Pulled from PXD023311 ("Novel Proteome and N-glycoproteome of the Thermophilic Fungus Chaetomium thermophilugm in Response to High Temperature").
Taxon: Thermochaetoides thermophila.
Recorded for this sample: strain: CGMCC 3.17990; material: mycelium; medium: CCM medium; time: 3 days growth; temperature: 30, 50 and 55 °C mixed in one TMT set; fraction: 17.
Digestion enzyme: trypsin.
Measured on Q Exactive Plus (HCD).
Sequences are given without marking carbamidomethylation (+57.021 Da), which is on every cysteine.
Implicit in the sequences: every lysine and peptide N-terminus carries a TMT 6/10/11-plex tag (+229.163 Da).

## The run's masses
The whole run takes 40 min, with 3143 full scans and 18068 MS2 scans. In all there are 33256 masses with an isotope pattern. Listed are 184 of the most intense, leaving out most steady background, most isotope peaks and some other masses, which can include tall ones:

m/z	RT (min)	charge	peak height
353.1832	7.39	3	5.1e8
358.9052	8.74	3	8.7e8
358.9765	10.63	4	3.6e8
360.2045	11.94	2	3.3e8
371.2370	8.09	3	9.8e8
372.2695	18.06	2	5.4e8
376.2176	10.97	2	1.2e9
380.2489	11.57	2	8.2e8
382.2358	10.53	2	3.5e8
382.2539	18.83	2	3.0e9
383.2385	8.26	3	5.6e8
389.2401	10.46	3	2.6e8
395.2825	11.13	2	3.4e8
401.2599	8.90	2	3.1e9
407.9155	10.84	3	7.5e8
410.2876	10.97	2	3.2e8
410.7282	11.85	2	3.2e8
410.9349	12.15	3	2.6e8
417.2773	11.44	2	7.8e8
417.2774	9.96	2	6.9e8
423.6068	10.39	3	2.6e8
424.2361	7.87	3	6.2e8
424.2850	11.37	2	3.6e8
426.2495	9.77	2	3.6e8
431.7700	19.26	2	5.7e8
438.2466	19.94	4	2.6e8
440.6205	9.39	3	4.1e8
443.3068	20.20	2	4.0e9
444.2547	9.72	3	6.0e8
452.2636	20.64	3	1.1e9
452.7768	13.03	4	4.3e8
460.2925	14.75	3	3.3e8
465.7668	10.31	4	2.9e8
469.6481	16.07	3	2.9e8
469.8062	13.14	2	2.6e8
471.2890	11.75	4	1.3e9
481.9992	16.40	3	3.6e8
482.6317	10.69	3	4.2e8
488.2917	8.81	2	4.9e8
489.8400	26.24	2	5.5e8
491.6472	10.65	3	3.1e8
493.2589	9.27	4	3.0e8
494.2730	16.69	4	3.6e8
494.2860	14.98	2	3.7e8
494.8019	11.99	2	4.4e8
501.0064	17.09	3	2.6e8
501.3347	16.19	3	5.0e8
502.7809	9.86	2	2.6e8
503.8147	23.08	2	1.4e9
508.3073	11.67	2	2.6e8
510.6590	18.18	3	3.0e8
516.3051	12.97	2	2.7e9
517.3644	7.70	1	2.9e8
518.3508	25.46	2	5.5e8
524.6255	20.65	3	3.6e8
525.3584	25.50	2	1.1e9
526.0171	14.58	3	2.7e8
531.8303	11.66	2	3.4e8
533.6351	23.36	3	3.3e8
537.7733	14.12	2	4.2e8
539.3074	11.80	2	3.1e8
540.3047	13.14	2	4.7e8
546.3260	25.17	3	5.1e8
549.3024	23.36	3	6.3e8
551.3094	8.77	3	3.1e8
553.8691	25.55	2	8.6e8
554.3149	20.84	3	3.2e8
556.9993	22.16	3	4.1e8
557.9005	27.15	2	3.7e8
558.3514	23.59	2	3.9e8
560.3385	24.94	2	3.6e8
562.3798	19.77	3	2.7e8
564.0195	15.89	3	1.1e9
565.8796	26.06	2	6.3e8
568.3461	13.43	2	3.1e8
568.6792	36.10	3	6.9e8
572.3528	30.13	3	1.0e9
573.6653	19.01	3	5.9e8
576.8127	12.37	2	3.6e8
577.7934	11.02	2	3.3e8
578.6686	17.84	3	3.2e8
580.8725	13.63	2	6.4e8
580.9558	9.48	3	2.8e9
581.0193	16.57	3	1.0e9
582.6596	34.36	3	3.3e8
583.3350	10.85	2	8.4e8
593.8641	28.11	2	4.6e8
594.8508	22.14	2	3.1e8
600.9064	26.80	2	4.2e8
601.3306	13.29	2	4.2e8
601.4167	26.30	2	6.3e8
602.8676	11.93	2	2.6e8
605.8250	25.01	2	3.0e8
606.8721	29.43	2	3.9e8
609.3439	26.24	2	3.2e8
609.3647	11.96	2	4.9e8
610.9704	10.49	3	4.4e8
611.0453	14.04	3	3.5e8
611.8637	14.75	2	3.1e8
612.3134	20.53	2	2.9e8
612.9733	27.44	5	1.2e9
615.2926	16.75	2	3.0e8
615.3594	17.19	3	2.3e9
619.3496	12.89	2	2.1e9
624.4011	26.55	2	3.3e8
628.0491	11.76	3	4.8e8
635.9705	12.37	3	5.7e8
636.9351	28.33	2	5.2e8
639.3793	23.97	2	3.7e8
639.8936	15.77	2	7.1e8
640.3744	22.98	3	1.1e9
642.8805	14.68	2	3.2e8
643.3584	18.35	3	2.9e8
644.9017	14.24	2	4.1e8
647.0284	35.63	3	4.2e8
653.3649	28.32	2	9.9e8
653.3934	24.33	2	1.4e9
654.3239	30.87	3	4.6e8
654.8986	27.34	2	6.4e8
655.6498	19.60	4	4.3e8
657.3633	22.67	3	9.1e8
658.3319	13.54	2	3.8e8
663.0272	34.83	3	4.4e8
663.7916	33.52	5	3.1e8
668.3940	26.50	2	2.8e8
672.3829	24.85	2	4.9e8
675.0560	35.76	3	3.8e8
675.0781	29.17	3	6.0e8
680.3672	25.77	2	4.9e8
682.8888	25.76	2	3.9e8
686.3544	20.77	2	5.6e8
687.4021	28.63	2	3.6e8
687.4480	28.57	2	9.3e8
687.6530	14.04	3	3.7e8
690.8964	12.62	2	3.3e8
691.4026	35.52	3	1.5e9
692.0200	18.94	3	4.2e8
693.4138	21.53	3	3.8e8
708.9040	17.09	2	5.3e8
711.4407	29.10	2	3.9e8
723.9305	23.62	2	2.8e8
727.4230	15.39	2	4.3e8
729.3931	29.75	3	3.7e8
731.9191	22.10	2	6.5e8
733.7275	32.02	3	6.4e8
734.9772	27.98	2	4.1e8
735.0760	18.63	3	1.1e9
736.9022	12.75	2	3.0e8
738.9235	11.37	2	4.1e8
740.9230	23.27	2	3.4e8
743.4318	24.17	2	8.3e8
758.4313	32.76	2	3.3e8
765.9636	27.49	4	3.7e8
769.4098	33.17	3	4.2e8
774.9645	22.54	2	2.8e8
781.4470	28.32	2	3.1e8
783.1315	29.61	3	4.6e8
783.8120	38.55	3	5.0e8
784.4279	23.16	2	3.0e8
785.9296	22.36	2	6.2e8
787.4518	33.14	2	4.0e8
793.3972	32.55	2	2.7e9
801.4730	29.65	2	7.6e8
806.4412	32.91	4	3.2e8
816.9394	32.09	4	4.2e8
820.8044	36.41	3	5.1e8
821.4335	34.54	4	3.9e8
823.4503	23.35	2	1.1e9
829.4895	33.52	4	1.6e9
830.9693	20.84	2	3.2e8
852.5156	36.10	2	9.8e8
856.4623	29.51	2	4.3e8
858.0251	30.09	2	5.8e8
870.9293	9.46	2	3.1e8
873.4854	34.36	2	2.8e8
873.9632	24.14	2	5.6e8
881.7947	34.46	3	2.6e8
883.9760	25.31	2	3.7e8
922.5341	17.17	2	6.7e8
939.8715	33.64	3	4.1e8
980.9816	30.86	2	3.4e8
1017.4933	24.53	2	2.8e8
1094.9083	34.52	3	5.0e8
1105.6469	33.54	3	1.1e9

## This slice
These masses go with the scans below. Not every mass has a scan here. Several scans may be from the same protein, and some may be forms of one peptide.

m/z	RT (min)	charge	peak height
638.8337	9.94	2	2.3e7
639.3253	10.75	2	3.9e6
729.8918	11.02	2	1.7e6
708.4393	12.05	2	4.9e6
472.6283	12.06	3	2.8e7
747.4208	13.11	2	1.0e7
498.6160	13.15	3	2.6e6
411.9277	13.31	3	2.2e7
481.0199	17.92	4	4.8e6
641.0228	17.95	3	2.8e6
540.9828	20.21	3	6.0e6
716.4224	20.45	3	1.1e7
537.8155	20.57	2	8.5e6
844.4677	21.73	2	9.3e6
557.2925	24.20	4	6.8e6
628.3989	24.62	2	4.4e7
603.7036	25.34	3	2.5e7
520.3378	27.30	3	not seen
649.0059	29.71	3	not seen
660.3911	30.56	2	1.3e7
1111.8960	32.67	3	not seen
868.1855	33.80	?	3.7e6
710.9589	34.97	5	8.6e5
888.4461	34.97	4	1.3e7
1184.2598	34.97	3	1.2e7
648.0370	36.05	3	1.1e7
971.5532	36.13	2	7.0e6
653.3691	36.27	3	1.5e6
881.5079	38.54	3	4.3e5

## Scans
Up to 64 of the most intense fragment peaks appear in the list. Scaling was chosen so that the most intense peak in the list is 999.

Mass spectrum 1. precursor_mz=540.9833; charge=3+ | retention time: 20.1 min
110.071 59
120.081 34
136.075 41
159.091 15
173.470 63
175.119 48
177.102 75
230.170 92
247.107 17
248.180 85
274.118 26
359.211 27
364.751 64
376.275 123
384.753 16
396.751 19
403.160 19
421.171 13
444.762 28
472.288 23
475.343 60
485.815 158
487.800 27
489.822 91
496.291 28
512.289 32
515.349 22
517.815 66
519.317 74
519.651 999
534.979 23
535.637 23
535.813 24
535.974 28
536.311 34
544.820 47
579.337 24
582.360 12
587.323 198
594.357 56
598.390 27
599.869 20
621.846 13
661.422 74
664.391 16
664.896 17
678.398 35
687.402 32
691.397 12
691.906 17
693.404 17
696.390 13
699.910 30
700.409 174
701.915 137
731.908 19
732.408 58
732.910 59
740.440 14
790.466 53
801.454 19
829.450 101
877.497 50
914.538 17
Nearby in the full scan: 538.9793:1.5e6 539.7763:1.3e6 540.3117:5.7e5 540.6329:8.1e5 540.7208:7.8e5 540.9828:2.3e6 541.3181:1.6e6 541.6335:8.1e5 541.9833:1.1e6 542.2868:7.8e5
Candidates:
1) ELDIELM[Oxidation]KR 99%
Peaks accounted for:
| m/z | ion |
|---|---|
| 175.119 | y1 |
| 396.751 | y4²⁺ |
| 517.815 | y6²⁺ |
| 359.211 | b1 |
| 587.323 | b3 |
| 700.409 | b4 |
| 829.450 | b5 |
| 515.349 | y2-NH3 |
| 364.751 | y4-CH4SO²⁺ |
| 485.815 | y6-CH4SO²⁺ |
| 801.454 | a5 |
| 519.651 | prec-CH4SO³⁺ |
| 534.979 | prec-H2O³⁺ |
| 230.170 | whole tag |

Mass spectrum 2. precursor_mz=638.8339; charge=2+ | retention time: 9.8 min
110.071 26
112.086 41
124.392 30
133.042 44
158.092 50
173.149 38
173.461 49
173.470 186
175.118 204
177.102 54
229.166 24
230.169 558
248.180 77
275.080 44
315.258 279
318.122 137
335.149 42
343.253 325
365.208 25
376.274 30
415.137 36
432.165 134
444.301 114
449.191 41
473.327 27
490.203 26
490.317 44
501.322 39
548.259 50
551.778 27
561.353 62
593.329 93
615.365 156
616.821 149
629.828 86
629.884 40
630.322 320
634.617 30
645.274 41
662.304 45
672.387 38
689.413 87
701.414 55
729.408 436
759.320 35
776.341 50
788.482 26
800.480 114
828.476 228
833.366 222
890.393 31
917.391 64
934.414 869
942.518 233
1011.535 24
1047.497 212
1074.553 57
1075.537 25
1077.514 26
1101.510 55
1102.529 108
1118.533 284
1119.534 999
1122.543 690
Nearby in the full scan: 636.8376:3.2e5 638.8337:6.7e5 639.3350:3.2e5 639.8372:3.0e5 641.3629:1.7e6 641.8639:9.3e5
Candidates:
1) ITGNNVNCR 99%
Peaks accounted for:
| m/z | ion |
|---|---|
| 175.118 | y1 |
| 335.149 | y2 |
| 449.191 | y3 |
| 548.259 | y4 |
| 662.304 | y5 |
| 776.341 | y6 |
| 833.366 | y7 |
| 934.414 | y8 |
| 343.253 | b1 |
| 444.301 | b2 |
| 501.322 | b3 |
| 615.365 | b4 |
| 729.408 | b5 |
| 828.476 | b6 |
| 942.518 | b7 |
| 158.092 | y1-NH3 |
| 318.122 | y2-NH3 |
| 432.165 | y3-NH3 |
| 645.274 | y5-NH3 |
| 759.320 | y6-NH3 |
| 917.391 | y8-NH3 |
| 315.258 | a1 |
| 473.327 | a3 |
| 701.414 | a5 |
| 800.480 | a6 |
| 629.828 | prec-H2O²⁺ |
| 630.322 | prec-NH3²⁺ |
| 275.080 | internal NC |
| 112.086 | imm(R-NH3) |
| 133.042 | imm(C(cam)) |
| 230.169 | whole tag |

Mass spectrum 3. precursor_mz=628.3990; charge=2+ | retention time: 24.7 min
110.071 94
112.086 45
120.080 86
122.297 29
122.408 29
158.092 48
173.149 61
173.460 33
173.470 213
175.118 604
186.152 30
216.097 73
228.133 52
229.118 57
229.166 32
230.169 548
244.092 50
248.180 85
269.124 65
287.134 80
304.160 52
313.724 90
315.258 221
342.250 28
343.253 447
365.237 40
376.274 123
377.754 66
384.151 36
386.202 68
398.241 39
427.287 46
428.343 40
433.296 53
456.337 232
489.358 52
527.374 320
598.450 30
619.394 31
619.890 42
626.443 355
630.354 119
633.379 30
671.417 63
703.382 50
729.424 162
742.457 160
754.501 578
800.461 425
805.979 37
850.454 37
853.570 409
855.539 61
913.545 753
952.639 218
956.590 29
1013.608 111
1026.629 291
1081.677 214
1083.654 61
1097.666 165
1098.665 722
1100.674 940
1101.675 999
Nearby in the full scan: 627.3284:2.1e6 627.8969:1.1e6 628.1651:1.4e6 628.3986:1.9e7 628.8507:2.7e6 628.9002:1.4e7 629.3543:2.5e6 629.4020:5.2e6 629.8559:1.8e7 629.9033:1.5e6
Candidates:
1) LLAVQVVER 99%
Peaks accounted for:
| m/z | ion |
|---|---|
| 175.118 | y1 |
| 304.160 | y2 |
| 630.354 | y5 |
| 729.424 | y6 |
| 800.461 | y7 |
| 913.545 | y8 |
| 343.253 | b1 |
| 456.337 | b2 |
| 527.374 | b3 |
| 626.443 | b4 |
| 754.501 | b5 |
| 853.570 | b6 |
| 952.639 | b7 |
| 1081.677 | b8 |
| 158.092 | y1-NH3 |
| 287.134 | y2-NH3 |
| 386.202 | y3-NH3 |
| 315.258 | a1 |
| 428.343 | a2 |
| 598.450 | a4 |
| 619.394 | prec-H2O²⁺ |
| 619.890 | prec-NH3²⁺ |
| 228.133 | internal VQ |
| 229.118 | internal VE |
| 398.241 | internal AVQV |
| 112.086 | imm(R-NH3) |
| 230.169 | whole tag |

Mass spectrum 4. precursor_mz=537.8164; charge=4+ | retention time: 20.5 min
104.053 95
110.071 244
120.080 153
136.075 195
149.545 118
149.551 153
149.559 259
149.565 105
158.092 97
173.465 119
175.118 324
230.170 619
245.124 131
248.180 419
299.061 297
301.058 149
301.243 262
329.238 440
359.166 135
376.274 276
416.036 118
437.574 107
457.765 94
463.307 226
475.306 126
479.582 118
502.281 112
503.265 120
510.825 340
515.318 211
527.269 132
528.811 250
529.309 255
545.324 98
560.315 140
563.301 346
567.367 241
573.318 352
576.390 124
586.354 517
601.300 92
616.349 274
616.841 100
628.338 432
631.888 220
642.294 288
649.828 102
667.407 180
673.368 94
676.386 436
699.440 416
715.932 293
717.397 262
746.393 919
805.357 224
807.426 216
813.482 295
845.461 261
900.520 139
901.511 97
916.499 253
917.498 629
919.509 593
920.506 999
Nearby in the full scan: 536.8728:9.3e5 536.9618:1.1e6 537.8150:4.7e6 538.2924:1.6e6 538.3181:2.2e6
Candidates:
1) ADSLTPAELAESKK with an M+1 precursor 85%
Peaks accounted for:
| m/z | ion |
|---|---|
| 376.274 | y1 |
| 475.306 | y4²⁺ |
| 510.825 | y5²⁺ |
| 567.367 | y6²⁺ |
| 631.888 | y7²⁺ |
| 667.407 | y8²⁺ |
| 715.932 | y9²⁺ |
| 503.265 | b3 |
| 616.349 | b4 |
| 717.397 | b5 |
| 230.170 | whole tag |

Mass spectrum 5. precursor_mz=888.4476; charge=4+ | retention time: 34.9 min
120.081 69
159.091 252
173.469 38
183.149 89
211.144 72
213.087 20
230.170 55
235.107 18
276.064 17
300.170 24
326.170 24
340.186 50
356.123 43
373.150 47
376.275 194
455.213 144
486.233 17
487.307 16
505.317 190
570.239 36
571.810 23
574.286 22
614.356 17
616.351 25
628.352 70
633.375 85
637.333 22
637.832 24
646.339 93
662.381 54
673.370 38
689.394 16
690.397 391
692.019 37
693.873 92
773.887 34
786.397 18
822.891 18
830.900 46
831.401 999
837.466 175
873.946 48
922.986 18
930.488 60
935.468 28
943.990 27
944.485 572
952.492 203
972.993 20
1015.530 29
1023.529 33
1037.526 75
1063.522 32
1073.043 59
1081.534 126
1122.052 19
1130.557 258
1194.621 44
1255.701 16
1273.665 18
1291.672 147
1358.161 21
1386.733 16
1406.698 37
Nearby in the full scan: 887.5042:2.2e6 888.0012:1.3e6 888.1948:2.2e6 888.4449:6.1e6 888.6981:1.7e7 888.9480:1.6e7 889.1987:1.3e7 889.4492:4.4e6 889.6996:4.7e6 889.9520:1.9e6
Candidates:
1) FREPPTQGLMCDILWADPLEDFGQEK 99%
Peaks accounted for:
| m/z | ion |
|---|---|
| 376.275 | y1 |
| 505.317 | y2 |
| 633.375 | y3 |
| 690.397 | y4 |
| 837.466 | y5 |
| 952.492 | y6 |
| 1081.534 | y7 |
| 1194.621 | y8 |
| 1291.672 | y9 |
| 646.339 | y9²⁺ |
| 1406.698 | y10 |
| 662.381 | b3 |
| 571.810 | b8²⁺ |
| 1255.701 | b9 |
| 628.352 | b9²⁺ |
| 1386.733 | b10 |
| 693.873 | b10²⁺ |
| 773.887 | b11²⁺ |
| 831.401 | b12²⁺ |
| 944.485 | b14²⁺ |
| 1037.526 | b15²⁺ |
| 1073.043 | b16²⁺ |
| 1130.557 | b17²⁺ |
| 487.307 | y2-H2O |
| 616.351 | y3-NH3 |
| 673.370 | y4-NH3 |
| 935.468 | y6-NH3 |
| 1063.522 | y7-H2O |
| 1273.665 | y9-H2O |
| 637.333 | y9-H2O²⁺ |
| 637.832 | y9-NH3²⁺ |
| 822.891 | b12-NH3²⁺ |
| 1122.052 | b17-NH3²⁺ |
| 183.149 | internal PL-CO |
| 211.144 | internal PL |
| 213.087 | internal DP |
| 276.064 | internal CD |
| 300.170 | internal LW |
| 326.170 | internal DPL |
| 340.186 | internal PLE |
| 373.150 | internal WAD |
| 455.213 | internal DPLE |
| 486.233 | internal LWAD |
| 120.081 | imm(F) |
| 159.091 | imm(W) |
| 230.170 | whole tag |

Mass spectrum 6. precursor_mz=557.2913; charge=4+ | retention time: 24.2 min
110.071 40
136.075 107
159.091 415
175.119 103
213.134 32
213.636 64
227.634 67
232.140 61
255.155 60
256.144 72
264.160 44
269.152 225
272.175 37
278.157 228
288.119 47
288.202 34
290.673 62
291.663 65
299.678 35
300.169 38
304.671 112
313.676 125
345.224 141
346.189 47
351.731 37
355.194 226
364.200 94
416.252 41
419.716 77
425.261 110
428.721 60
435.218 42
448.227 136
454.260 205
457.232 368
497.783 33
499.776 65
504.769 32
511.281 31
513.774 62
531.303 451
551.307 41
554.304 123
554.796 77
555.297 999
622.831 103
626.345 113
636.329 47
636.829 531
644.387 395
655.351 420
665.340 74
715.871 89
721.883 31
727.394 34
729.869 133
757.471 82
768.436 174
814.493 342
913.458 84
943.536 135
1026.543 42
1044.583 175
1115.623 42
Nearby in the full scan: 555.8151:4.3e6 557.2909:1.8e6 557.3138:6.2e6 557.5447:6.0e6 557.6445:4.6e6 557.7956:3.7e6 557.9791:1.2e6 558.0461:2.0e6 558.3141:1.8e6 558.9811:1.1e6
Candidates:
1) KDEYDYWLTEHLR 90%
Peaks accounted for:
| m/z | ion |
|---|---|
| 175.119 | y1 |
| 288.202 | y2 |
| 425.261 | y3 |
| 213.134 | y3²⁺ |
| 554.304 | y4 |
| 655.351 | y5 |
| 768.436 | y6 |
| 351.731 | b2²⁺ |
| 416.252 | b3²⁺ |
| 497.783 | b4²⁺ |
| 555.297 | b5²⁺ |
| 636.829 | b6²⁺ |
| 729.869 | b7²⁺ |
| 110.071 | imm(H) |
| 136.075 | imm(Y) |
| 159.091 | imm(W) |
Likely co-fragmented peptide: SHTATEGLLWLGR (3+), giving y2 232.140, y3 345.224, b2 454.260, y4 531.303, b4 626.345, y5 644.387, b5 727.394, y6 757.471, y7 814.493, b7 913.458, y8 943.536, b8 1026.543, y9 1044.583, y10 1115.623

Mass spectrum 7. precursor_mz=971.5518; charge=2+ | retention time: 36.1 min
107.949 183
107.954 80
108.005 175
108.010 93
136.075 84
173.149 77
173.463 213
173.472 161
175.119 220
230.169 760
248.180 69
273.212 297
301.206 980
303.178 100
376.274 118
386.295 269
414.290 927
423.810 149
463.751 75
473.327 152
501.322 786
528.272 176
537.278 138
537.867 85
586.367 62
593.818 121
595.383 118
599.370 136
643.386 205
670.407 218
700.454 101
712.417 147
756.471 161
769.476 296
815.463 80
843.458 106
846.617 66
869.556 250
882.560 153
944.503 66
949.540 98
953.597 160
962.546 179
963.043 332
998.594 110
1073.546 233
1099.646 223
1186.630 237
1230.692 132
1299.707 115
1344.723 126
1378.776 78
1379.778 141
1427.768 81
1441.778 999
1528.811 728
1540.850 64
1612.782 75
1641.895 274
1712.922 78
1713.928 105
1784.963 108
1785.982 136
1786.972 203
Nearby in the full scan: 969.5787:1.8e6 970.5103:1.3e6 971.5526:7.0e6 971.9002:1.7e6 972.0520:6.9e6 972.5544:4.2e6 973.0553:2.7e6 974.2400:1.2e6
Candidates:
1) AISPNMTELIGALVGAR 99%
Peaks accounted for:
| m/z | ion |
|---|---|
| 175.119 | y1 |
| 303.178 | y3 |
| 586.367 | y6 |
| 643.386 | y7 |
| 756.471 | y8 |
| 869.556 | y9 |
| 998.594 | y10 |
| 1099.646 | y11 |
| 1230.692 | y12 |
| 1344.723 | y13 |
| 1441.778 | y14 |
| 1528.811 | y15 |
| 1641.895 | y16 |
| 301.206 | b1 |
| 414.290 | b2 |
| 501.322 | b3 |
| 712.417 | b5 |
| 843.458 | b6 |
| 944.503 | b7 |
| 1073.546 | b8 |
| 1186.630 | b9 |
| 1299.707 | b10 |
| 1427.768 | b12 |
| 1540.850 | b13 |
| 273.212 | a1 |
| 386.295 | a2 |
| 473.327 | a3 |
| 815.463 | a6 |
| 962.546 | prec-H2O²⁺ |
| 963.043 | prec-NH3²⁺ |
| 230.169 | whole tag |

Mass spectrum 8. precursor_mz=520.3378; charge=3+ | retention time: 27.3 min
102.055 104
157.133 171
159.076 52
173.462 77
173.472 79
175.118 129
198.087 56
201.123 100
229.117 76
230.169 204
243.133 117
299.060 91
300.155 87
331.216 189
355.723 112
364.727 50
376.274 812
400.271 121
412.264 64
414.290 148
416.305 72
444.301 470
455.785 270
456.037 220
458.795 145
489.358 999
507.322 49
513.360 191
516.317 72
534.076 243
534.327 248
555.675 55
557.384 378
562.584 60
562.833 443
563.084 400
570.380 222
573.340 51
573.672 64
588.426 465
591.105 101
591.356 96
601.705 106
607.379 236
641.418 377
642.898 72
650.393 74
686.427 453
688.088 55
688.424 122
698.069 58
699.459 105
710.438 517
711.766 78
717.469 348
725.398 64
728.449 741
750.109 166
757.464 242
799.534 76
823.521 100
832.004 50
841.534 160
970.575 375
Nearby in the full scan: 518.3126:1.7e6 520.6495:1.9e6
Candidates:
1) AIVGASLEVIK with an M+1 precursor 99%
Peaks accounted for:
| m/z | ion |
|---|---|
| 376.274 | y1 |
| 489.358 | y2 |
| 588.426 | y3 |
| 717.469 | y4 |
| 414.290 | b2 |
| 513.360 | b3 |
| 570.380 | b4 |
| 641.418 | b5 |
| 728.449 | b6 |
| 841.534 | b7 |
| 970.575 | b8 |
| 699.459 | y4-H2O |
| 710.438 | b6-H2O |
| 823.521 | b7-H2O |
| 159.076 | internal AS |
| 201.123 | internal SL |
| 229.117 | internal EV |
| 243.133 | internal LE |
| 102.055 | imm(E) |
| 230.169 | whole tag |

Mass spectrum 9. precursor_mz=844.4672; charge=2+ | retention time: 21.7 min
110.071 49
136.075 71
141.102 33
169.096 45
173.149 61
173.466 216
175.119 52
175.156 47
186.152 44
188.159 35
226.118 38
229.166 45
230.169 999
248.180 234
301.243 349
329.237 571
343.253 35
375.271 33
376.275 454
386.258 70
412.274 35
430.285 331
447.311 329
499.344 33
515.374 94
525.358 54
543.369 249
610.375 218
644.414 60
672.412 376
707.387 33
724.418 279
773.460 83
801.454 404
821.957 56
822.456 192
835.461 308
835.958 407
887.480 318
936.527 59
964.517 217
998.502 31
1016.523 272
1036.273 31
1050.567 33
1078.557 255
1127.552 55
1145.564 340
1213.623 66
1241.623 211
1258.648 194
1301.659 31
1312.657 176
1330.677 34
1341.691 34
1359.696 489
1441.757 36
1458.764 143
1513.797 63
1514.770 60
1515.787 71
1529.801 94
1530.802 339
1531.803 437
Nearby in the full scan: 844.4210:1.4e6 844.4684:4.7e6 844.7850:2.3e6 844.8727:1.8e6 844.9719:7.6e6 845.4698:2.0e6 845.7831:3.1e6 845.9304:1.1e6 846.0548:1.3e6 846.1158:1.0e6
Candidates:
1) VTIEEYNYAK 99%
Peaks accounted for:
| m/z | ion |
|---|---|
| 376.275 | y1 |
| 447.311 | y2 |
| 610.375 | y3 |
| 724.418 | y4 |
| 887.480 | y5 |
| 1016.523 | y6 |
| 1145.564 | y7 |
| 1258.648 | y8 |
| 1359.696 | y9 |
| 329.237 | b1 |
| 430.285 | b2 |
| 543.369 | b3 |
| 672.412 | b4 |
| 801.454 | b5 |
| 964.517 | b6 |
| 1078.557 | b7 |
| 1241.623 | b8 |
| 1312.657 | b9 |
| 707.387 | y4-NH3 |
| 998.502 | y6-H2O |
| 1127.552 | y7-H2O |
| 1341.691 | y9-H2O |
| 412.274 | b2-H2O |
| 525.358 | b3-H2O |
| 301.243 | a1 |
| 515.374 | a3 |
| 644.414 | a4 |
| 773.460 | a5 |
| 936.527 | a6 |
| 1050.567 | a7 |
| 1213.623 | a8 |
| 835.461 | prec-H2O²⁺ |
| 835.958 | prec-NH3²⁺ |
| 136.075 | imm(Y) |
| 230.169 | whole tag |

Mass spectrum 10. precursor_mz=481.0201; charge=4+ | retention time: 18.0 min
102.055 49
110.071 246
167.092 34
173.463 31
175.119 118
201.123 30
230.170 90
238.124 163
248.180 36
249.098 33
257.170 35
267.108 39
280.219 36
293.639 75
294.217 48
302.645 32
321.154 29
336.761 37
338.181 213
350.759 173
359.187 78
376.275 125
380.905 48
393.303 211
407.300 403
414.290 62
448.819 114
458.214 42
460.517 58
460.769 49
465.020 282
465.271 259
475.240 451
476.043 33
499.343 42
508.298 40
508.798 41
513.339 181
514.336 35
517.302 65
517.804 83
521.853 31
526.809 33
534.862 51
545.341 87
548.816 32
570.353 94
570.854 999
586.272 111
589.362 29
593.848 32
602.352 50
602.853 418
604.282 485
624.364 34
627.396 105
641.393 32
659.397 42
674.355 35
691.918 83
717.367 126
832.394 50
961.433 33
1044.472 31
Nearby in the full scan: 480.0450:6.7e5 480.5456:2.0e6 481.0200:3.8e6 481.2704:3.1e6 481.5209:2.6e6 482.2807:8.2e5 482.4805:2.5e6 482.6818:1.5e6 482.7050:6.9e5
Candidates:
1) KLIM[Oxidation]EDIEHYR 99%
Peaks accounted for:
| m/z | ion |
|---|---|
| 175.119 | y1 |
| 338.181 | y2 |
| 475.240 | y3 |
| 238.124 | y3²⁺ |
| 604.282 | y4 |
| 302.645 | y4²⁺ |
| 717.367 | y5 |
| 359.187 | y5²⁺ |
| 832.394 | y6 |
| 961.433 | y7 |
| 294.217 | b1²⁺ |
| 350.759 | b2²⁺ |
| 407.300 | b3²⁺ |
| 545.341 | b5²⁺ |
| 602.853 | b6²⁺ |
| 659.397 | b7²⁺ |
| 458.214 | y3-NH3 |
| 586.272 | y4-H2O |
| 293.639 | y4-H2O²⁺ |
| 1044.472 | y8-CH4SO |
| 593.848 | b6-H2O²⁺ |
| 465.020 | prec-CH4SO⁴⁺ |
| 249.098 | internal EH-H2O |
| 267.108 | internal EH |
| 102.055 | imm(E) |
| 110.071 | imm(H) |
| 230.170 | whole tag |
| 465.271 | prec-CH4SO⁴⁺ M+1 |

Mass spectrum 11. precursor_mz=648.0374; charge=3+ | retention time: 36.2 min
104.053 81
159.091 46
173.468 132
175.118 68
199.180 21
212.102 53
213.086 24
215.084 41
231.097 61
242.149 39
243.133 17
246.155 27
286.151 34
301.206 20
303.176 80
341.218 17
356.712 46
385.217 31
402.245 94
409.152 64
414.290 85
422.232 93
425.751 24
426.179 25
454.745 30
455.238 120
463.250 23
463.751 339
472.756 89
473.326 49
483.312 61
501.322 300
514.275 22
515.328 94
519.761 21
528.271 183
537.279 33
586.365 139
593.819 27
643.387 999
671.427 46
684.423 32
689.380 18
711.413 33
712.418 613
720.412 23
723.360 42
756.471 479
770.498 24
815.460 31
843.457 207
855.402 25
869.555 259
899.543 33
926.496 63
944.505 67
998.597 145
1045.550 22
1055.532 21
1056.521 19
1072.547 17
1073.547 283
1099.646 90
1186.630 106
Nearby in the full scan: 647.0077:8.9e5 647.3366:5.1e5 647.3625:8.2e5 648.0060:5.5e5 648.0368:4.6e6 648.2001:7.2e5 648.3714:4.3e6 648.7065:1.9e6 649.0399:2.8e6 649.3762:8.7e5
The same neutral mass as scan 7, in a different charge state and at about the same time. The peaks in common include that scan's y1, y3, y6, y7, y8, y9, y10 and y11.
Candidates:
1) AISPNMTELIGALVGAR 99%
Peaks accounted for:
| m/z | ion |
|---|---|
| 175.118 | y1 |
| 246.155 | y2 |
| 303.176 | y3 |
| 402.245 | y4 |
| 515.328 | y5 |
| 586.365 | y6 |
| 643.387 | y7 |
| 756.471 | y8 |
| 869.555 | y9 |
| 998.597 | y10 |
| 1099.646 | y11 |
| 301.206 | b1 |
| 414.290 | b2 |
| 501.322 | b3 |
| 712.418 | b5 |
| 843.457 | b6 |
| 944.505 | b7 |
| 1073.547 | b8 |
| 1186.630 | b9 |
| 286.151 | y3-NH3 |
| 385.217 | y4-NH3 |
| 483.312 | b3-H2O |
| 926.496 | b7-H2O |
| 1055.532 | b8-H2O |
| 1056.521 | b8-NH3 |
| 473.326 | a3 |
| 684.423 | a5 |
| 815.460 | a6 |
| 1045.550 | a8 |
| 212.102 | internal PN |
| 213.086 | internal TE-H2O |
| 231.097 | internal TE |
| 242.149 | internal IGA |
| 243.133 | internal EL |
| 341.218 | internal GALV |
| 104.053 | imm(M) |
Likely co-fragmented peptide: VASLAVEWMGGMGFVR (3+), giving b5 671.427, y7 723.360, b6 770.498, b7 899.543

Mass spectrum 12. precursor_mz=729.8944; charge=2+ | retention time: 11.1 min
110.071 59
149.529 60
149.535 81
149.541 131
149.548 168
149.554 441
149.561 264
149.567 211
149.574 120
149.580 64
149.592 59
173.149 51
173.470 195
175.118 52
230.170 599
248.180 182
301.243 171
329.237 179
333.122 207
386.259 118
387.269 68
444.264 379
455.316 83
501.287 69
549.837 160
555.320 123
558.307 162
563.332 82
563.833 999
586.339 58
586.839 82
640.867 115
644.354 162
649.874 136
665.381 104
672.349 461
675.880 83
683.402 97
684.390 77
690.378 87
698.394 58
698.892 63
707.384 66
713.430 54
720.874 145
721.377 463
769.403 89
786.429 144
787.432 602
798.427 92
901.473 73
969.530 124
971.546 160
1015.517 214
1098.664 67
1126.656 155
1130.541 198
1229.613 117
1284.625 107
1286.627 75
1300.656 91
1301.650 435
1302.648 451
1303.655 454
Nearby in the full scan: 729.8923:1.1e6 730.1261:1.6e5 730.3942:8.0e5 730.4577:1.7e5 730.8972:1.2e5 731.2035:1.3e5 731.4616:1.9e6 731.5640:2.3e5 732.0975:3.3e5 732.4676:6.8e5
Candidates:
1) VDNNPKPGC 99%
Peaks accounted for:
| m/z | ion |
|---|---|
| 333.122 | y3 |
| 690.378 | y4 |
| 787.432 | y5 |
| 901.473 | y6 |
| 1015.517 | y7 |
| 1130.541 | y8 |
| 329.237 | b1 |
| 444.264 | b2 |
| 558.307 | b3 |
| 672.349 | b4 |
| 769.403 | b5 |
| 1126.656 | b6 |
| 563.833 | b6²⁺ |
| 640.867 | b8²⁺ |
| 555.320 | b6-NH3²⁺ |
| 301.243 | a1 |
| 644.354 | a4 |
| 1098.664 | a6 |
| 721.377 | prec-NH3²⁺ |
| 455.316 | internal PK |
| 683.402 | internal NNPK |
| 230.170 | whole tag |

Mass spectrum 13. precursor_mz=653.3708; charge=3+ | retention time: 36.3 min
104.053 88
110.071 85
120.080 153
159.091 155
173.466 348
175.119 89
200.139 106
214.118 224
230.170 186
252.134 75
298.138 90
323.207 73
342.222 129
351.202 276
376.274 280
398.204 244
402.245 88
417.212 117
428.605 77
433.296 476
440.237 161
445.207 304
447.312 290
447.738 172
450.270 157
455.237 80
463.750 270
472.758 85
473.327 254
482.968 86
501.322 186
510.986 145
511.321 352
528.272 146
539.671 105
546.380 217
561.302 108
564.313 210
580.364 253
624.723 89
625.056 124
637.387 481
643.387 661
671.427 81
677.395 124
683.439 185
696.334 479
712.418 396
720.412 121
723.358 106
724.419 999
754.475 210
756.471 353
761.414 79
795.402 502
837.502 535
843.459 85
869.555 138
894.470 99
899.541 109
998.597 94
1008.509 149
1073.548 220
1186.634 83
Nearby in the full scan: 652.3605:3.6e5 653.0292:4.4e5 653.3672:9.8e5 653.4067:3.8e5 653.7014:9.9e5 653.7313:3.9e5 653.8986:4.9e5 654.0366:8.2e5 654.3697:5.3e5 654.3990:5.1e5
Compared with scan 11, the neutral mass is about 16.00 Da heavier. Recurring here: scan 11's b3, b5, y1, y4, y7, y8, y9 and y10.
Candidates:
1) AISPNM[Oxidation]TELIGALVGAR 99%
Peaks accounted for:
| m/z | ion |
|---|---|
| 175.119 | y1 |
| 402.245 | y4 |
| 643.387 | y7 |
| 756.471 | y8 |
| 869.555 | y9 |
| 998.597 | y10 |
| 501.322 | b3 |
| 712.418 | b5 |
| 580.364 | b4-H2O |
| 473.327 | a3 |
| 104.053 | imm(M) |
| 230.170 | whole tag |

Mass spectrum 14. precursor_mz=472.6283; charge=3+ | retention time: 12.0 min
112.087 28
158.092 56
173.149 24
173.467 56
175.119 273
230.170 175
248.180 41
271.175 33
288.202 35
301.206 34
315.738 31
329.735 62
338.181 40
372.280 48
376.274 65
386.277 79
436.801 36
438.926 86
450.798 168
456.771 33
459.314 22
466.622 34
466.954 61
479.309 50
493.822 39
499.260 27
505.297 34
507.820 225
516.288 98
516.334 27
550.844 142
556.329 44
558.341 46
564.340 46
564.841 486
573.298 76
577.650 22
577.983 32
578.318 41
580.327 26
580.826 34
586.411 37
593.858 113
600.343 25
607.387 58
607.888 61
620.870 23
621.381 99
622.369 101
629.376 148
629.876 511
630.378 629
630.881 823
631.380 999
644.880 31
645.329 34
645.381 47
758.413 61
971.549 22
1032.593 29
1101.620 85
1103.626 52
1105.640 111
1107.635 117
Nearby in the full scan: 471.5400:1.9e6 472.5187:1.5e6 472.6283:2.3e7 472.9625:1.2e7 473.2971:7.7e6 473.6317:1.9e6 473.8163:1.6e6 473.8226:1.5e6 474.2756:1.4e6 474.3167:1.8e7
Candidates:
1) AKLENNLR 99%
Peaks accounted for:
| m/z | ion |
|---|---|
| 175.119 | y1 |
| 288.202 | y2 |
| 516.288 | y4 |
| 645.329 | y5 |
| 758.413 | y6 |
| 558.341 | y7²⁺ |
| 301.206 | b1 |
| 329.735 | b2²⁺ |
| 386.277 | b3²⁺ |
| 450.798 | b4²⁺ |
| 507.820 | b5²⁺ |
| 564.841 | b6²⁺ |
| 621.381 | b7²⁺ |
| 158.092 | y1-NH3 |
| 271.175 | y2-NH3 |
| 499.260 | y4-NH3 |
| 556.329 | b6-NH3²⁺ |
| 466.622 | prec-H2O³⁺ |
| 466.954 | prec-NH3³⁺ |
| 112.087 | imm(R-NH3) |
| 230.170 | whole tag |

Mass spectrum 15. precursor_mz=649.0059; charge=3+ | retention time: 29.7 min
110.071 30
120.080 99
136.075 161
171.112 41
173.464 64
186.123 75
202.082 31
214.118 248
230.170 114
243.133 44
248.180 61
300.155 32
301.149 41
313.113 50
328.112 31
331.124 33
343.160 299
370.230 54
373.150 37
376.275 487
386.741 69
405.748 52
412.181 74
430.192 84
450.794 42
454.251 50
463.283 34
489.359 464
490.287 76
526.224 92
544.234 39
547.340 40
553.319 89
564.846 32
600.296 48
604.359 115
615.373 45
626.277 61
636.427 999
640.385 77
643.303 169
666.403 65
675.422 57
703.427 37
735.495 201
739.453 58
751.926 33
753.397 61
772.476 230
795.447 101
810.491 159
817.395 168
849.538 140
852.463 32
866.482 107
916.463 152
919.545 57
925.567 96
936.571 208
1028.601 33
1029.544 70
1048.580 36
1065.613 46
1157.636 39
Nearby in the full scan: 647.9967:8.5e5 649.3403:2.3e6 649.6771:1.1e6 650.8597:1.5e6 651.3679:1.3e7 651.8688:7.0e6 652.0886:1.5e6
Candidates:
1) M[Oxidation]IPDDVYAEIVAHAR 99%
Peaks accounted for:
| m/z | ion |
|---|---|
| 454.251 | y4 |
| 553.319 | y5 |
| 666.403 | y6 |
| 795.447 | y7 |
| 866.482 | y8 |
| 1029.544 | y9 |
| 490.287 | b2 |
| 817.395 | b5 |
| 916.463 | b6 |
| 753.397 | b5-CH4SO |
| 852.463 | b6-CH4SO |
| 110.071 | imm(H) |
| 136.075 | imm(Y) |
| 230.170 | whole tag |

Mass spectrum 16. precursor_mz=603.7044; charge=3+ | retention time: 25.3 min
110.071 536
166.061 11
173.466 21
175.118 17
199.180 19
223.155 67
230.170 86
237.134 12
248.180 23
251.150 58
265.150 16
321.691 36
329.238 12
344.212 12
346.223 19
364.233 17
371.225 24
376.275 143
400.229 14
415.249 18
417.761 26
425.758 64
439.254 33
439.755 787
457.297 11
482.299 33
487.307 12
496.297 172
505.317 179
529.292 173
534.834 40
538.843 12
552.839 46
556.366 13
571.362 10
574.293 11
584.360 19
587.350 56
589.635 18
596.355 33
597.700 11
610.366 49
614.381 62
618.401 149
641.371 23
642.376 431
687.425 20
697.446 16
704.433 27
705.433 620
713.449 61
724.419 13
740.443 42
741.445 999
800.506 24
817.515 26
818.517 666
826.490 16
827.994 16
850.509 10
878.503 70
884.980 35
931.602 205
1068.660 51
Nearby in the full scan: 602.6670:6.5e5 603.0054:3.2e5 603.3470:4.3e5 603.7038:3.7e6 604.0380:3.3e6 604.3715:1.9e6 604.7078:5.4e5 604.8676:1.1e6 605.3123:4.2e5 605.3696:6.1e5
Candidates:
1) NANLVHIISLEK 99%
Peaks accounted for:
| m/z | ion |
|---|---|
| 376.275 | y1 |
| 505.317 | y2 |
| 618.401 | y3 |
| 705.433 | y4 |
| 818.517 | y5 |
| 931.602 | y6 |
| 1068.660 | y7 |
| 534.834 | y7²⁺ |
| 344.212 | b1 |
| 415.249 | b2 |
| 529.292 | b3 |
| 642.376 | b4 |
| 741.445 | b5 |
| 878.503 | b6 |
| 439.755 | b6²⁺ |
| 496.297 | b7²⁺ |
| 552.839 | b8²⁺ |
| 596.355 | b9²⁺ |
| 487.307 | y2-H2O |
| 687.425 | y4-H2O |
| 800.506 | y5-H2O |
| 457.297 | y6-H2O²⁺ |
| 724.419 | b5-NH3 |
| 587.350 | b9-H2O²⁺ |
| 614.381 | a4 |
| 713.449 | a5 |
| 850.509 | a6 |
| 597.700 | prec-H2O³⁺ |
| 223.155 | internal HI-CO |
| 237.134 | internal VH |
| 251.150 | internal HI |
| 364.233 | internal HII |
| 110.071 | imm(H) |
| 230.170 | whole tag |
Likely co-fragmented peptide: VPASLNDSALPIPGAR (3+), giving y1 175.118, y4 400.229, b4 584.360, y6 610.366, b5 697.446

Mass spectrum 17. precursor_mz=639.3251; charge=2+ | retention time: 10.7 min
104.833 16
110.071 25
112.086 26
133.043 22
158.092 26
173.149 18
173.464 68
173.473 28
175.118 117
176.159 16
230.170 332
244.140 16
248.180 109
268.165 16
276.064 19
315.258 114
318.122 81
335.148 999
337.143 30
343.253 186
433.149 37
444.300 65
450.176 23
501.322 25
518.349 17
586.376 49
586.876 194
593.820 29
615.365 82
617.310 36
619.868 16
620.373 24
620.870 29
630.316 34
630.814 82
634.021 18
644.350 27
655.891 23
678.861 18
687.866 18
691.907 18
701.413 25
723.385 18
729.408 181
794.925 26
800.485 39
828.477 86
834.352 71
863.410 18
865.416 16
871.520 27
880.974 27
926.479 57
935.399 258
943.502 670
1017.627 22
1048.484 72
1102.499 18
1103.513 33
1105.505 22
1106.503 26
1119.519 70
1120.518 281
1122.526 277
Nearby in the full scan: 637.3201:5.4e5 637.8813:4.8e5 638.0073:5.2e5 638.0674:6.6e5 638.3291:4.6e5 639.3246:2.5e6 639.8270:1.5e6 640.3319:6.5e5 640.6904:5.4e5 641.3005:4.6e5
Relative to scan 2, the neutral mass is about 0.98 Da heavier. The peaks in common include that scan's b1, b2, b3, b4, b5, b6, y1 and y2. Moved by the same mass: scan 2's b7 to 943.502, y3 to 450.176, y7 to 834.352, y8 to 935.399.
Candidates:
1) ITGNNVN[Deamidated]CR 99%
Peaks accounted for:
| m/z | ion |
|---|---|
| 175.118 | y1 |
| 335.148 | y2 |
| 450.176 | y3 |
| 834.352 | y7 |
| 935.399 | y8 |
| 343.253 | b1 |
| 444.300 | b2 |
| 501.322 | b3 |
| 615.365 | b4 |
| 729.408 | b5 |
| 828.477 | b6 |
| 943.502 | b7 |
| 158.092 | y1-NH3 |
| 318.122 | y2-NH3 |
| 433.149 | y3-NH3 |
| 926.479 | b7-NH3 |
| 315.258 | a1 |
| 701.413 | a5 |
| 800.485 | a6 |
| 630.316 | prec-H2O²⁺ |
| 630.814 | prec-NH3²⁺ |
| 276.064 | internal N[Deamidated]C |
| 112.086 | imm(R-NH3) |
| 133.043 | imm(C(cam)) |
| 230.170 | whole tag |

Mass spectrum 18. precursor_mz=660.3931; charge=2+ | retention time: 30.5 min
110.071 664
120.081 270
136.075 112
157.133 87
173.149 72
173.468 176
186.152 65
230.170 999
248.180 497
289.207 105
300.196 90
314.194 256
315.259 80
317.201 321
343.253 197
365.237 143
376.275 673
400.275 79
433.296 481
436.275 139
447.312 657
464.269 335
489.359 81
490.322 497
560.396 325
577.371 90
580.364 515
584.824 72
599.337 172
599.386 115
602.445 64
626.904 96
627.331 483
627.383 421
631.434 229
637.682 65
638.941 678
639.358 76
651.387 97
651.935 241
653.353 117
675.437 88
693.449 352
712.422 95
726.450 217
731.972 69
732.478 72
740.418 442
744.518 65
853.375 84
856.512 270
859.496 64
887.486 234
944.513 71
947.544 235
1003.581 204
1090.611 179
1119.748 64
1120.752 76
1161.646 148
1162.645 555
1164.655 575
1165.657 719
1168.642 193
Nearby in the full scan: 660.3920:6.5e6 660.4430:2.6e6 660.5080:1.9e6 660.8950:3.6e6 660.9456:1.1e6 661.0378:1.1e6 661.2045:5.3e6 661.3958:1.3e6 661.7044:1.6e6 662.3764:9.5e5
Candidates:
1) SFYLFGK 99%
Peaks accounted for:
| m/z | ion |
|---|---|
| 376.275 | y1 |
| 433.296 | y2 |
| 580.364 | y3 |
| 693.449 | y4 |
| 856.512 | y5 |
| 1003.581 | y6 |
| 317.201 | b1 |
| 464.269 | b2 |
| 627.331 | b3 |
| 740.418 | b4 |
| 887.486 | b5 |
| 944.513 | b6 |
| 675.437 | y4-H2O |
| 289.207 | a1 |
| 436.275 | a2 |
| 599.337 | a3 |
| 712.422 | a4 |
| 651.387 | prec-H2O²⁺ |
| 120.081 | imm(F) |
| 136.075 | imm(Y) |
| 230.170 | whole tag |

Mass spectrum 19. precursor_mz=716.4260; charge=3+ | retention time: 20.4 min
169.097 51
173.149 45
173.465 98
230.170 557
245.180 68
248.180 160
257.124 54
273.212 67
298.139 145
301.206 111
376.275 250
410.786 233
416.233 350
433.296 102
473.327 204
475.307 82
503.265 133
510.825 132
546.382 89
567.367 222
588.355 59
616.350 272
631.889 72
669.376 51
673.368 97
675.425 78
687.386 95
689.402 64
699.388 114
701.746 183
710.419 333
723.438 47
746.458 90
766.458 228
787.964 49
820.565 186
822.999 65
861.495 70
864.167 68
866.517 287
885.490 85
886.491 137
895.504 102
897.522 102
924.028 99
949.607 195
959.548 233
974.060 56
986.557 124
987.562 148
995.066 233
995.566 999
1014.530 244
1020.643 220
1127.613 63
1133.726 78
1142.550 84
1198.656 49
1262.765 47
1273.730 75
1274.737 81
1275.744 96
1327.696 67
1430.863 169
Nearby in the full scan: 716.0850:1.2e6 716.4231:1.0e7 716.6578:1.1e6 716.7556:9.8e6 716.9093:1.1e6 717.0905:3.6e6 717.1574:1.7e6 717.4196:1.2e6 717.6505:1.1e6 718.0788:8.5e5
Candidates:
1) ADSLTPAELAESKK 90%
Peaks accounted for:
| m/z | ion |
|---|---|
| 376.275 | y1 |
| 820.565 | y3 |
| 410.786 | y3²⁺ |
| 949.607 | y4 |
| 475.307 | y4²⁺ |
| 1020.643 | y5 |
| 510.825 | y5²⁺ |
| 1133.726 | y6 |
| 567.367 | y6²⁺ |
| 1262.765 | y7 |
| 631.889 | y7²⁺ |
| 1430.863 | y9 |
| 766.458 | y10²⁺ |
| 822.999 | y11²⁺ |
| 866.517 | y12²⁺ |
| 924.028 | y13²⁺ |
| 301.206 | b1 |
| 416.233 | b2 |
| 503.265 | b3 |
| 616.350 | b4 |
| 885.490 | b7 |
| 1014.530 | b8 |
| 1127.613 | b9 |
| 1198.656 | b10 |
| 1327.696 | b11 |
| 886.491 | b13²⁺ |
| 699.388 | b5-H2O |
| 273.212 | a1 |
| 588.355 | a4 |
| 710.419 | prec-H2O³⁺ |
| 169.097 | internal PA |
| 298.139 | internal PAE |
| 230.170 | whole tag |

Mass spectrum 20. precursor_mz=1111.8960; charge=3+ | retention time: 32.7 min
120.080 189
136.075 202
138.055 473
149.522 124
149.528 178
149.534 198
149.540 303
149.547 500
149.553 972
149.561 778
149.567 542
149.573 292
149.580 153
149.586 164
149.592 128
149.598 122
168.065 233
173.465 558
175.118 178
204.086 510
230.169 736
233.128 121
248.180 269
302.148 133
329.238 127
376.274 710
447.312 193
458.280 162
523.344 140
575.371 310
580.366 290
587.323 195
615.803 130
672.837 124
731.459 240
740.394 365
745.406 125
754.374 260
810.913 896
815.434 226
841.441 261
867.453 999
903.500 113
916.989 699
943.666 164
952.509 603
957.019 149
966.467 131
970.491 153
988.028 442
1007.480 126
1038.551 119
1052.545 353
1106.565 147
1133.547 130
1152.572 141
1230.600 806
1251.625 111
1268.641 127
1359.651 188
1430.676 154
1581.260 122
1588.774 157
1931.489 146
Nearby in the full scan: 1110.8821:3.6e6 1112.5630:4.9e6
Candidates:
1) VEEPDRNFQYLLVAAEPYETCGFK 99%
Peaks accounted for:
| m/z | ion |
|---|---|
| 376.274 | y1 |
| 523.344 | y2 |
| 580.366 | y3 |
| 740.394 | y4 |
| 841.441 | y5 |
| 970.491 | y6 |
| 1133.547 | y7 |
| 1230.600 | y8 |
| 615.803 | y8²⁺ |
| 1359.651 | y9 |
| 1430.676 | y10 |
| 329.238 | b1 |
| 458.280 | b2 |
| 587.323 | b3 |
| 672.837 | b9²⁺ |
| 754.374 | b10²⁺ |
| 810.913 | b11²⁺ |
| 867.453 | b12²⁺ |
| 916.989 | b13²⁺ |
| 952.509 | b14²⁺ |
| 988.028 | b15²⁺ |
| 1052.545 | b16²⁺ |
| 120.080 | imm(F) |
| 136.075 | imm(Y) |
| 230.169 | whole tag |

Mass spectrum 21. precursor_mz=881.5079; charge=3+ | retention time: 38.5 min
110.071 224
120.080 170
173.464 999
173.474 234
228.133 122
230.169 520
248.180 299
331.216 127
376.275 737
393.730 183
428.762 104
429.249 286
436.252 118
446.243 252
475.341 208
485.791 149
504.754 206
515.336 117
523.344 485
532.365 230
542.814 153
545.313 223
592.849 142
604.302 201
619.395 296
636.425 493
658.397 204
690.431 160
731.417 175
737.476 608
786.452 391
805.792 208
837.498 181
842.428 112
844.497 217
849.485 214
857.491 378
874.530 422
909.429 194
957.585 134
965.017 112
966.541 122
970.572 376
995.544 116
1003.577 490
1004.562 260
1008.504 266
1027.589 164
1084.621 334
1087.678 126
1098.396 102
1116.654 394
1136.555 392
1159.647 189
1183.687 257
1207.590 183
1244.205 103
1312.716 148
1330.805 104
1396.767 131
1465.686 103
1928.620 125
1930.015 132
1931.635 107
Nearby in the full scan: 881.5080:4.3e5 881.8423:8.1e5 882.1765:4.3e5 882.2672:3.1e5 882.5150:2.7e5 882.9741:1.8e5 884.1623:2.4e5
Candidates:
1) TDVIQALGGVETILEHTLFK 99%
Peaks accounted for:
| m/z | ion |
|---|---|
| 376.275 | y1 |
| 523.344 | y2 |
| 636.425 | y3 |
| 737.476 | y4 |
| 874.530 | y5 |
| 1003.577 | y6 |
| 1116.654 | y7 |
| 1330.805 | y9 |
| 331.216 | b1 |
| 446.243 | b2 |
| 545.313 | b3 |
| 658.397 | b4 |
| 786.452 | b5 |
| 857.491 | b6 |
| 970.572 | b7 |
| 1027.589 | b8 |
| 1084.621 | b9 |
| 1183.687 | b10 |
| 1312.716 | b11 |
| 619.395 | y3-NH3 |
| 428.762 | y5-H2O²⁺ |
| 1396.767 | b12-NH3 |
| 995.544 | b17-NH3²⁺ |
| 228.133 | internal LGG |
| 110.071 | imm(H) |
| 120.080 | imm(F) |
| 230.169 | whole tag |

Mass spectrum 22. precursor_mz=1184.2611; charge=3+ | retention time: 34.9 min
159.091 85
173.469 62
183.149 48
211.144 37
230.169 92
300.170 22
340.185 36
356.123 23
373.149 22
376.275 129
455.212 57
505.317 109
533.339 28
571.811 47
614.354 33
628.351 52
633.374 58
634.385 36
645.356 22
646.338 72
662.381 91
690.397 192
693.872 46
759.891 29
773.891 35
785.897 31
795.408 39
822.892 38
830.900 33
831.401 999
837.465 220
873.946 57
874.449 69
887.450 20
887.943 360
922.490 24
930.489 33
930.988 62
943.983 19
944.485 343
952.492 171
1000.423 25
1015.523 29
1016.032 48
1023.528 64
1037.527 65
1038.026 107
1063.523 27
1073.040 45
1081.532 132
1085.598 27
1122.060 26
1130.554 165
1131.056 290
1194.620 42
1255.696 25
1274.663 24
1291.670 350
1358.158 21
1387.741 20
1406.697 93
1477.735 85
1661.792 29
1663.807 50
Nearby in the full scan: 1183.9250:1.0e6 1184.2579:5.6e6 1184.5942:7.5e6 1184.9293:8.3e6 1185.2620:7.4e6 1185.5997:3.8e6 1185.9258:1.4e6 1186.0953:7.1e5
The same neutral mass as scan 5, at another charge and at about the same time. Recurring here: scan 5's y4, y5, y6, y7, y8, y9, y9²⁺ and y10.
Candidates:
1) FREPPTQGLMCDILWADPLEDFGQEK 99%
Peaks accounted for:
| m/z | ion |
|---|---|
| 376.275 | y1 |
| 505.317 | y2 |
| 633.374 | y3 |
| 690.397 | y4 |
| 837.465 | y5 |
| 952.492 | y6 |
| 1081.532 | y7 |
| 1194.620 | y8 |
| 1291.670 | y9 |
| 646.338 | y9²⁺ |
| 1406.697 | y10 |
| 1477.735 | y11 |
| 1663.807 | y12 |
| 533.339 | b2 |
| 662.381 | b3 |
| 1085.598 | b7 |
| 571.811 | b8²⁺ |
| 1255.696 | b9 |
| 628.351 | b9²⁺ |
| 693.872 | b10²⁺ |
| 773.891 | b11²⁺ |
| 1661.792 | b12 |
| 831.401 | b12²⁺ |
| 887.943 | b13²⁺ |
| 944.485 | b14²⁺ |
| 1037.527 | b15²⁺ |
| 1073.040 | b16²⁺ |
| 1130.554 | b17²⁺ |
| 1063.523 | y7-H2O |
| 645.356 | b3-NH3 |
| 822.892 | b12-NH3²⁺ |
| 634.385 | a3 |
| 183.149 | internal PL-CO |
| 211.144 | internal PL |
| 300.170 | internal LW |
| 340.185 | internal PLE |
| 373.149 | internal WAD |
| 455.212 | internal DPLE |
| 159.091 | imm(W) |
| 230.169 | whole tag |
| 1038.026 | b15²⁺ M+1 |
| 1131.056 | b17²⁺ M+1 |

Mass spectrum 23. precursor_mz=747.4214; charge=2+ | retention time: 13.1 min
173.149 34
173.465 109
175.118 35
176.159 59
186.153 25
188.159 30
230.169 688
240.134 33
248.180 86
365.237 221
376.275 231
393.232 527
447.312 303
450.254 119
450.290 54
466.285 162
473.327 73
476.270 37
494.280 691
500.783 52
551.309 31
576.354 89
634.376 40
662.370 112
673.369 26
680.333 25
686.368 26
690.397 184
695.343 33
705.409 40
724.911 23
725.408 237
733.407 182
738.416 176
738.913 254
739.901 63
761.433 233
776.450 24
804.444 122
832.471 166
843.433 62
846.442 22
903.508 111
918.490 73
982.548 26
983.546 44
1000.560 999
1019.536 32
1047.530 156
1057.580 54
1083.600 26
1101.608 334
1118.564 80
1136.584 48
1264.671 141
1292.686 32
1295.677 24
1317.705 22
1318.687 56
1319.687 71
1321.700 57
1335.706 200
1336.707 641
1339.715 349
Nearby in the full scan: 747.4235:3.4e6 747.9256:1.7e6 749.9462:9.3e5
Candidates:
1) YTPAAANEAK 99%
Peaks accounted for:
| m/z | ion |
|---|---|
| 376.275 | y1 |
| 447.312 | y2 |
| 576.354 | y3 |
| 690.397 | y4 |
| 761.433 | y5 |
| 832.471 | y6 |
| 903.508 | y7 |
| 1000.560 | y8 |
| 500.783 | y8²⁺ |
| 1101.608 | y9 |
| 551.309 | y9²⁺ |
| 393.232 | b1 |
| 494.280 | b2 |
| 662.370 | b4 |
| 733.407 | b5 |
| 804.444 | b6 |
| 918.490 | b7 |
| 1047.530 | b8 |
| 1118.564 | b9 |
| 673.369 | y4-NH3 |
| 982.548 | y8-H2O |
| 1083.600 | y9-H2O |
| 476.270 | b2-H2O |
| 365.237 | a1 |
| 466.285 | a2 |
| 634.376 | a4 |
| 705.409 | a5 |
| 776.450 | a6 |
| 1019.536 | a8 |
| 738.416 | prec-H2O²⁺ |
| 738.913 | prec-NH3²⁺ |
| 240.134 | internal PAA |
| 230.169 | whole tag |

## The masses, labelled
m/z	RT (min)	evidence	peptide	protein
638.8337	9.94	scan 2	ITGNNVNCR	N-acetylmuramoyl-L-alanine amidase (G0RZV3)
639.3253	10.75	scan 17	ITGNNVN[Deamidated]CR	N-acetylmuramoyl-L-alanine amidase (G0RZV3)
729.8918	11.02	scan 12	VDNNPKPGC	N-acetylmuramoyl-L-alanine amidase (G0RZV3)
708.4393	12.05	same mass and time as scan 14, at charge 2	AKLENNLR	Nucleolar protein 58 (G0RYF6)
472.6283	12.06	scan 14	AKLENNLR	Nucleolar protein 58 (G0RYF6)
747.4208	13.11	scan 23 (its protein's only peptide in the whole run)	YTPAAANEAK	Calponin-homology (CH) domain-containing protein (G0S4T4) (rests on one peptide)
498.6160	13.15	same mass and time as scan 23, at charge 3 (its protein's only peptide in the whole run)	YTPAAANEAK	Calponin-homology (CH) domain-containing protein (G0S4T4) (rests on one peptide)
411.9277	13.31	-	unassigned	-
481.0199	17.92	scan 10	KLIM[Oxidation]EDIEHYR	Septin-type G domain-containing protein (G0S0R8)
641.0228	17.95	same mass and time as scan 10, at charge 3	KLIM[Oxidation]EDIEHYR	Septin-type G domain-containing protein (G0S0R8)
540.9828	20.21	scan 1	ELDIELM[Oxidation]KR	Septin-type G domain-containing protein (G0S0R8)
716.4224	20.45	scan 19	ADSLTPAELAESKK	Septin-type G domain-containing protein (G0S0R8)
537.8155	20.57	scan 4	ADSLTPAELAESKK with an M+1 precursor	Septin-type G domain-containing protein (G0S0R8)
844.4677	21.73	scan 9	VTIEEYNYAK	N-acetylmuramoyl-L-alanine amidase (G0RZV3)
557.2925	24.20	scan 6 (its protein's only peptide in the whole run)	KDEYDYWLTEHLR	Geranylgeranyl transferase type-2 subunit beta (G0SCH8) (rests on one peptide)
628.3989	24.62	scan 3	LLAVQVVER	Nucleolar protein 58 (G0RYF6)
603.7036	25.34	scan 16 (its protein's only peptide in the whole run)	NANLVHIISLEK	Dolichyl-diphosphooligosaccharide--protein glycosyltransferase subunit 1 (G0SCG8) (rests on one peptide)
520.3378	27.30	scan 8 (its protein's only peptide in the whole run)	AIVGASLEVIK with an M+1 precursor	60S ribosomal protein L24-like protein (G0S1P9) (rests on one peptide)
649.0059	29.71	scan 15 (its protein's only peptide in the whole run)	M[Oxidation]IPDDVYAEIVAHAR	Rab-GAP TBC domain-containing protein (G0SC87) (rests on one peptide)
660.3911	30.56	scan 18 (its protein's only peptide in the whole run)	SFYLFGK	Pentafunctional AROM polypeptide (G0S061) (rests on one peptide)
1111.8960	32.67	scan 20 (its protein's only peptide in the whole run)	VEEPDRNFQYLLVAAEPYETCGFK	Splicing factor 3a subunit 2-like protein (G0S6H7) (rests on one peptide)
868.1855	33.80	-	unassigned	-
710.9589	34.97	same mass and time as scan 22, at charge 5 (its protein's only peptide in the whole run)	FREPPTQGLMCDILWADPLEDFGQEK	Serine/threonine-protein phosphatase (G0SGT5) (rests on one peptide)
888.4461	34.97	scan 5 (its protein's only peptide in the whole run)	FREPPTQGLMCDILWADPLEDFGQEK	Serine/threonine-protein phosphatase (G0SGT5) (rests on one peptide)
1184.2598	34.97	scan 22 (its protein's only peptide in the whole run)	FREPPTQGLMCDILWADPLEDFGQEK	Serine/threonine-protein phosphatase (G0SGT5) (rests on one peptide)
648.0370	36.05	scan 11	AISPNMTELIGALVGAR	Nucleolar protein 58 (G0RYF6)
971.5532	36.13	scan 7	AISPNMTELIGALVGAR	Nucleolar protein 58 (G0RYF6)
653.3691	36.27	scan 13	AISPNM[Oxidation]TELIGALVGAR	Nucleolar protein 58 (G0RYF6)
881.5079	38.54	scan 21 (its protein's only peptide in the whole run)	TDVIQALGGVETILEHTLFK	Putative pre-mRNA splicing factor (G0SFL3) (rests on one peptide)

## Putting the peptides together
- Scans 1, 4, 10 and 19: 3 peptides of Septin-type G domain-containing protein (CTHT_0011000, G0S0R8, Chaetomium thermophilum). These scans cover residues 148-156 and 170-193 of its 397 residues.
- Scans 2, 9, 12 and 17: 3 peptides of N-acetylmuramoyl-L-alanine amidase (CTHT_0004320, G0RZV3, Chaetomium thermophilum). These scans cover residues 24-32, 174-182 and 207-216 of its 237 residues.
- Scans 3, 7, 11, 13 and 14: 3 peptides of Nucleolar protein 58 (CTHT_0006520, G0RYF6, Chaetomium thermophilum). These scans cover residues 259-267, 284-300 and 399-406 of its 582 residues.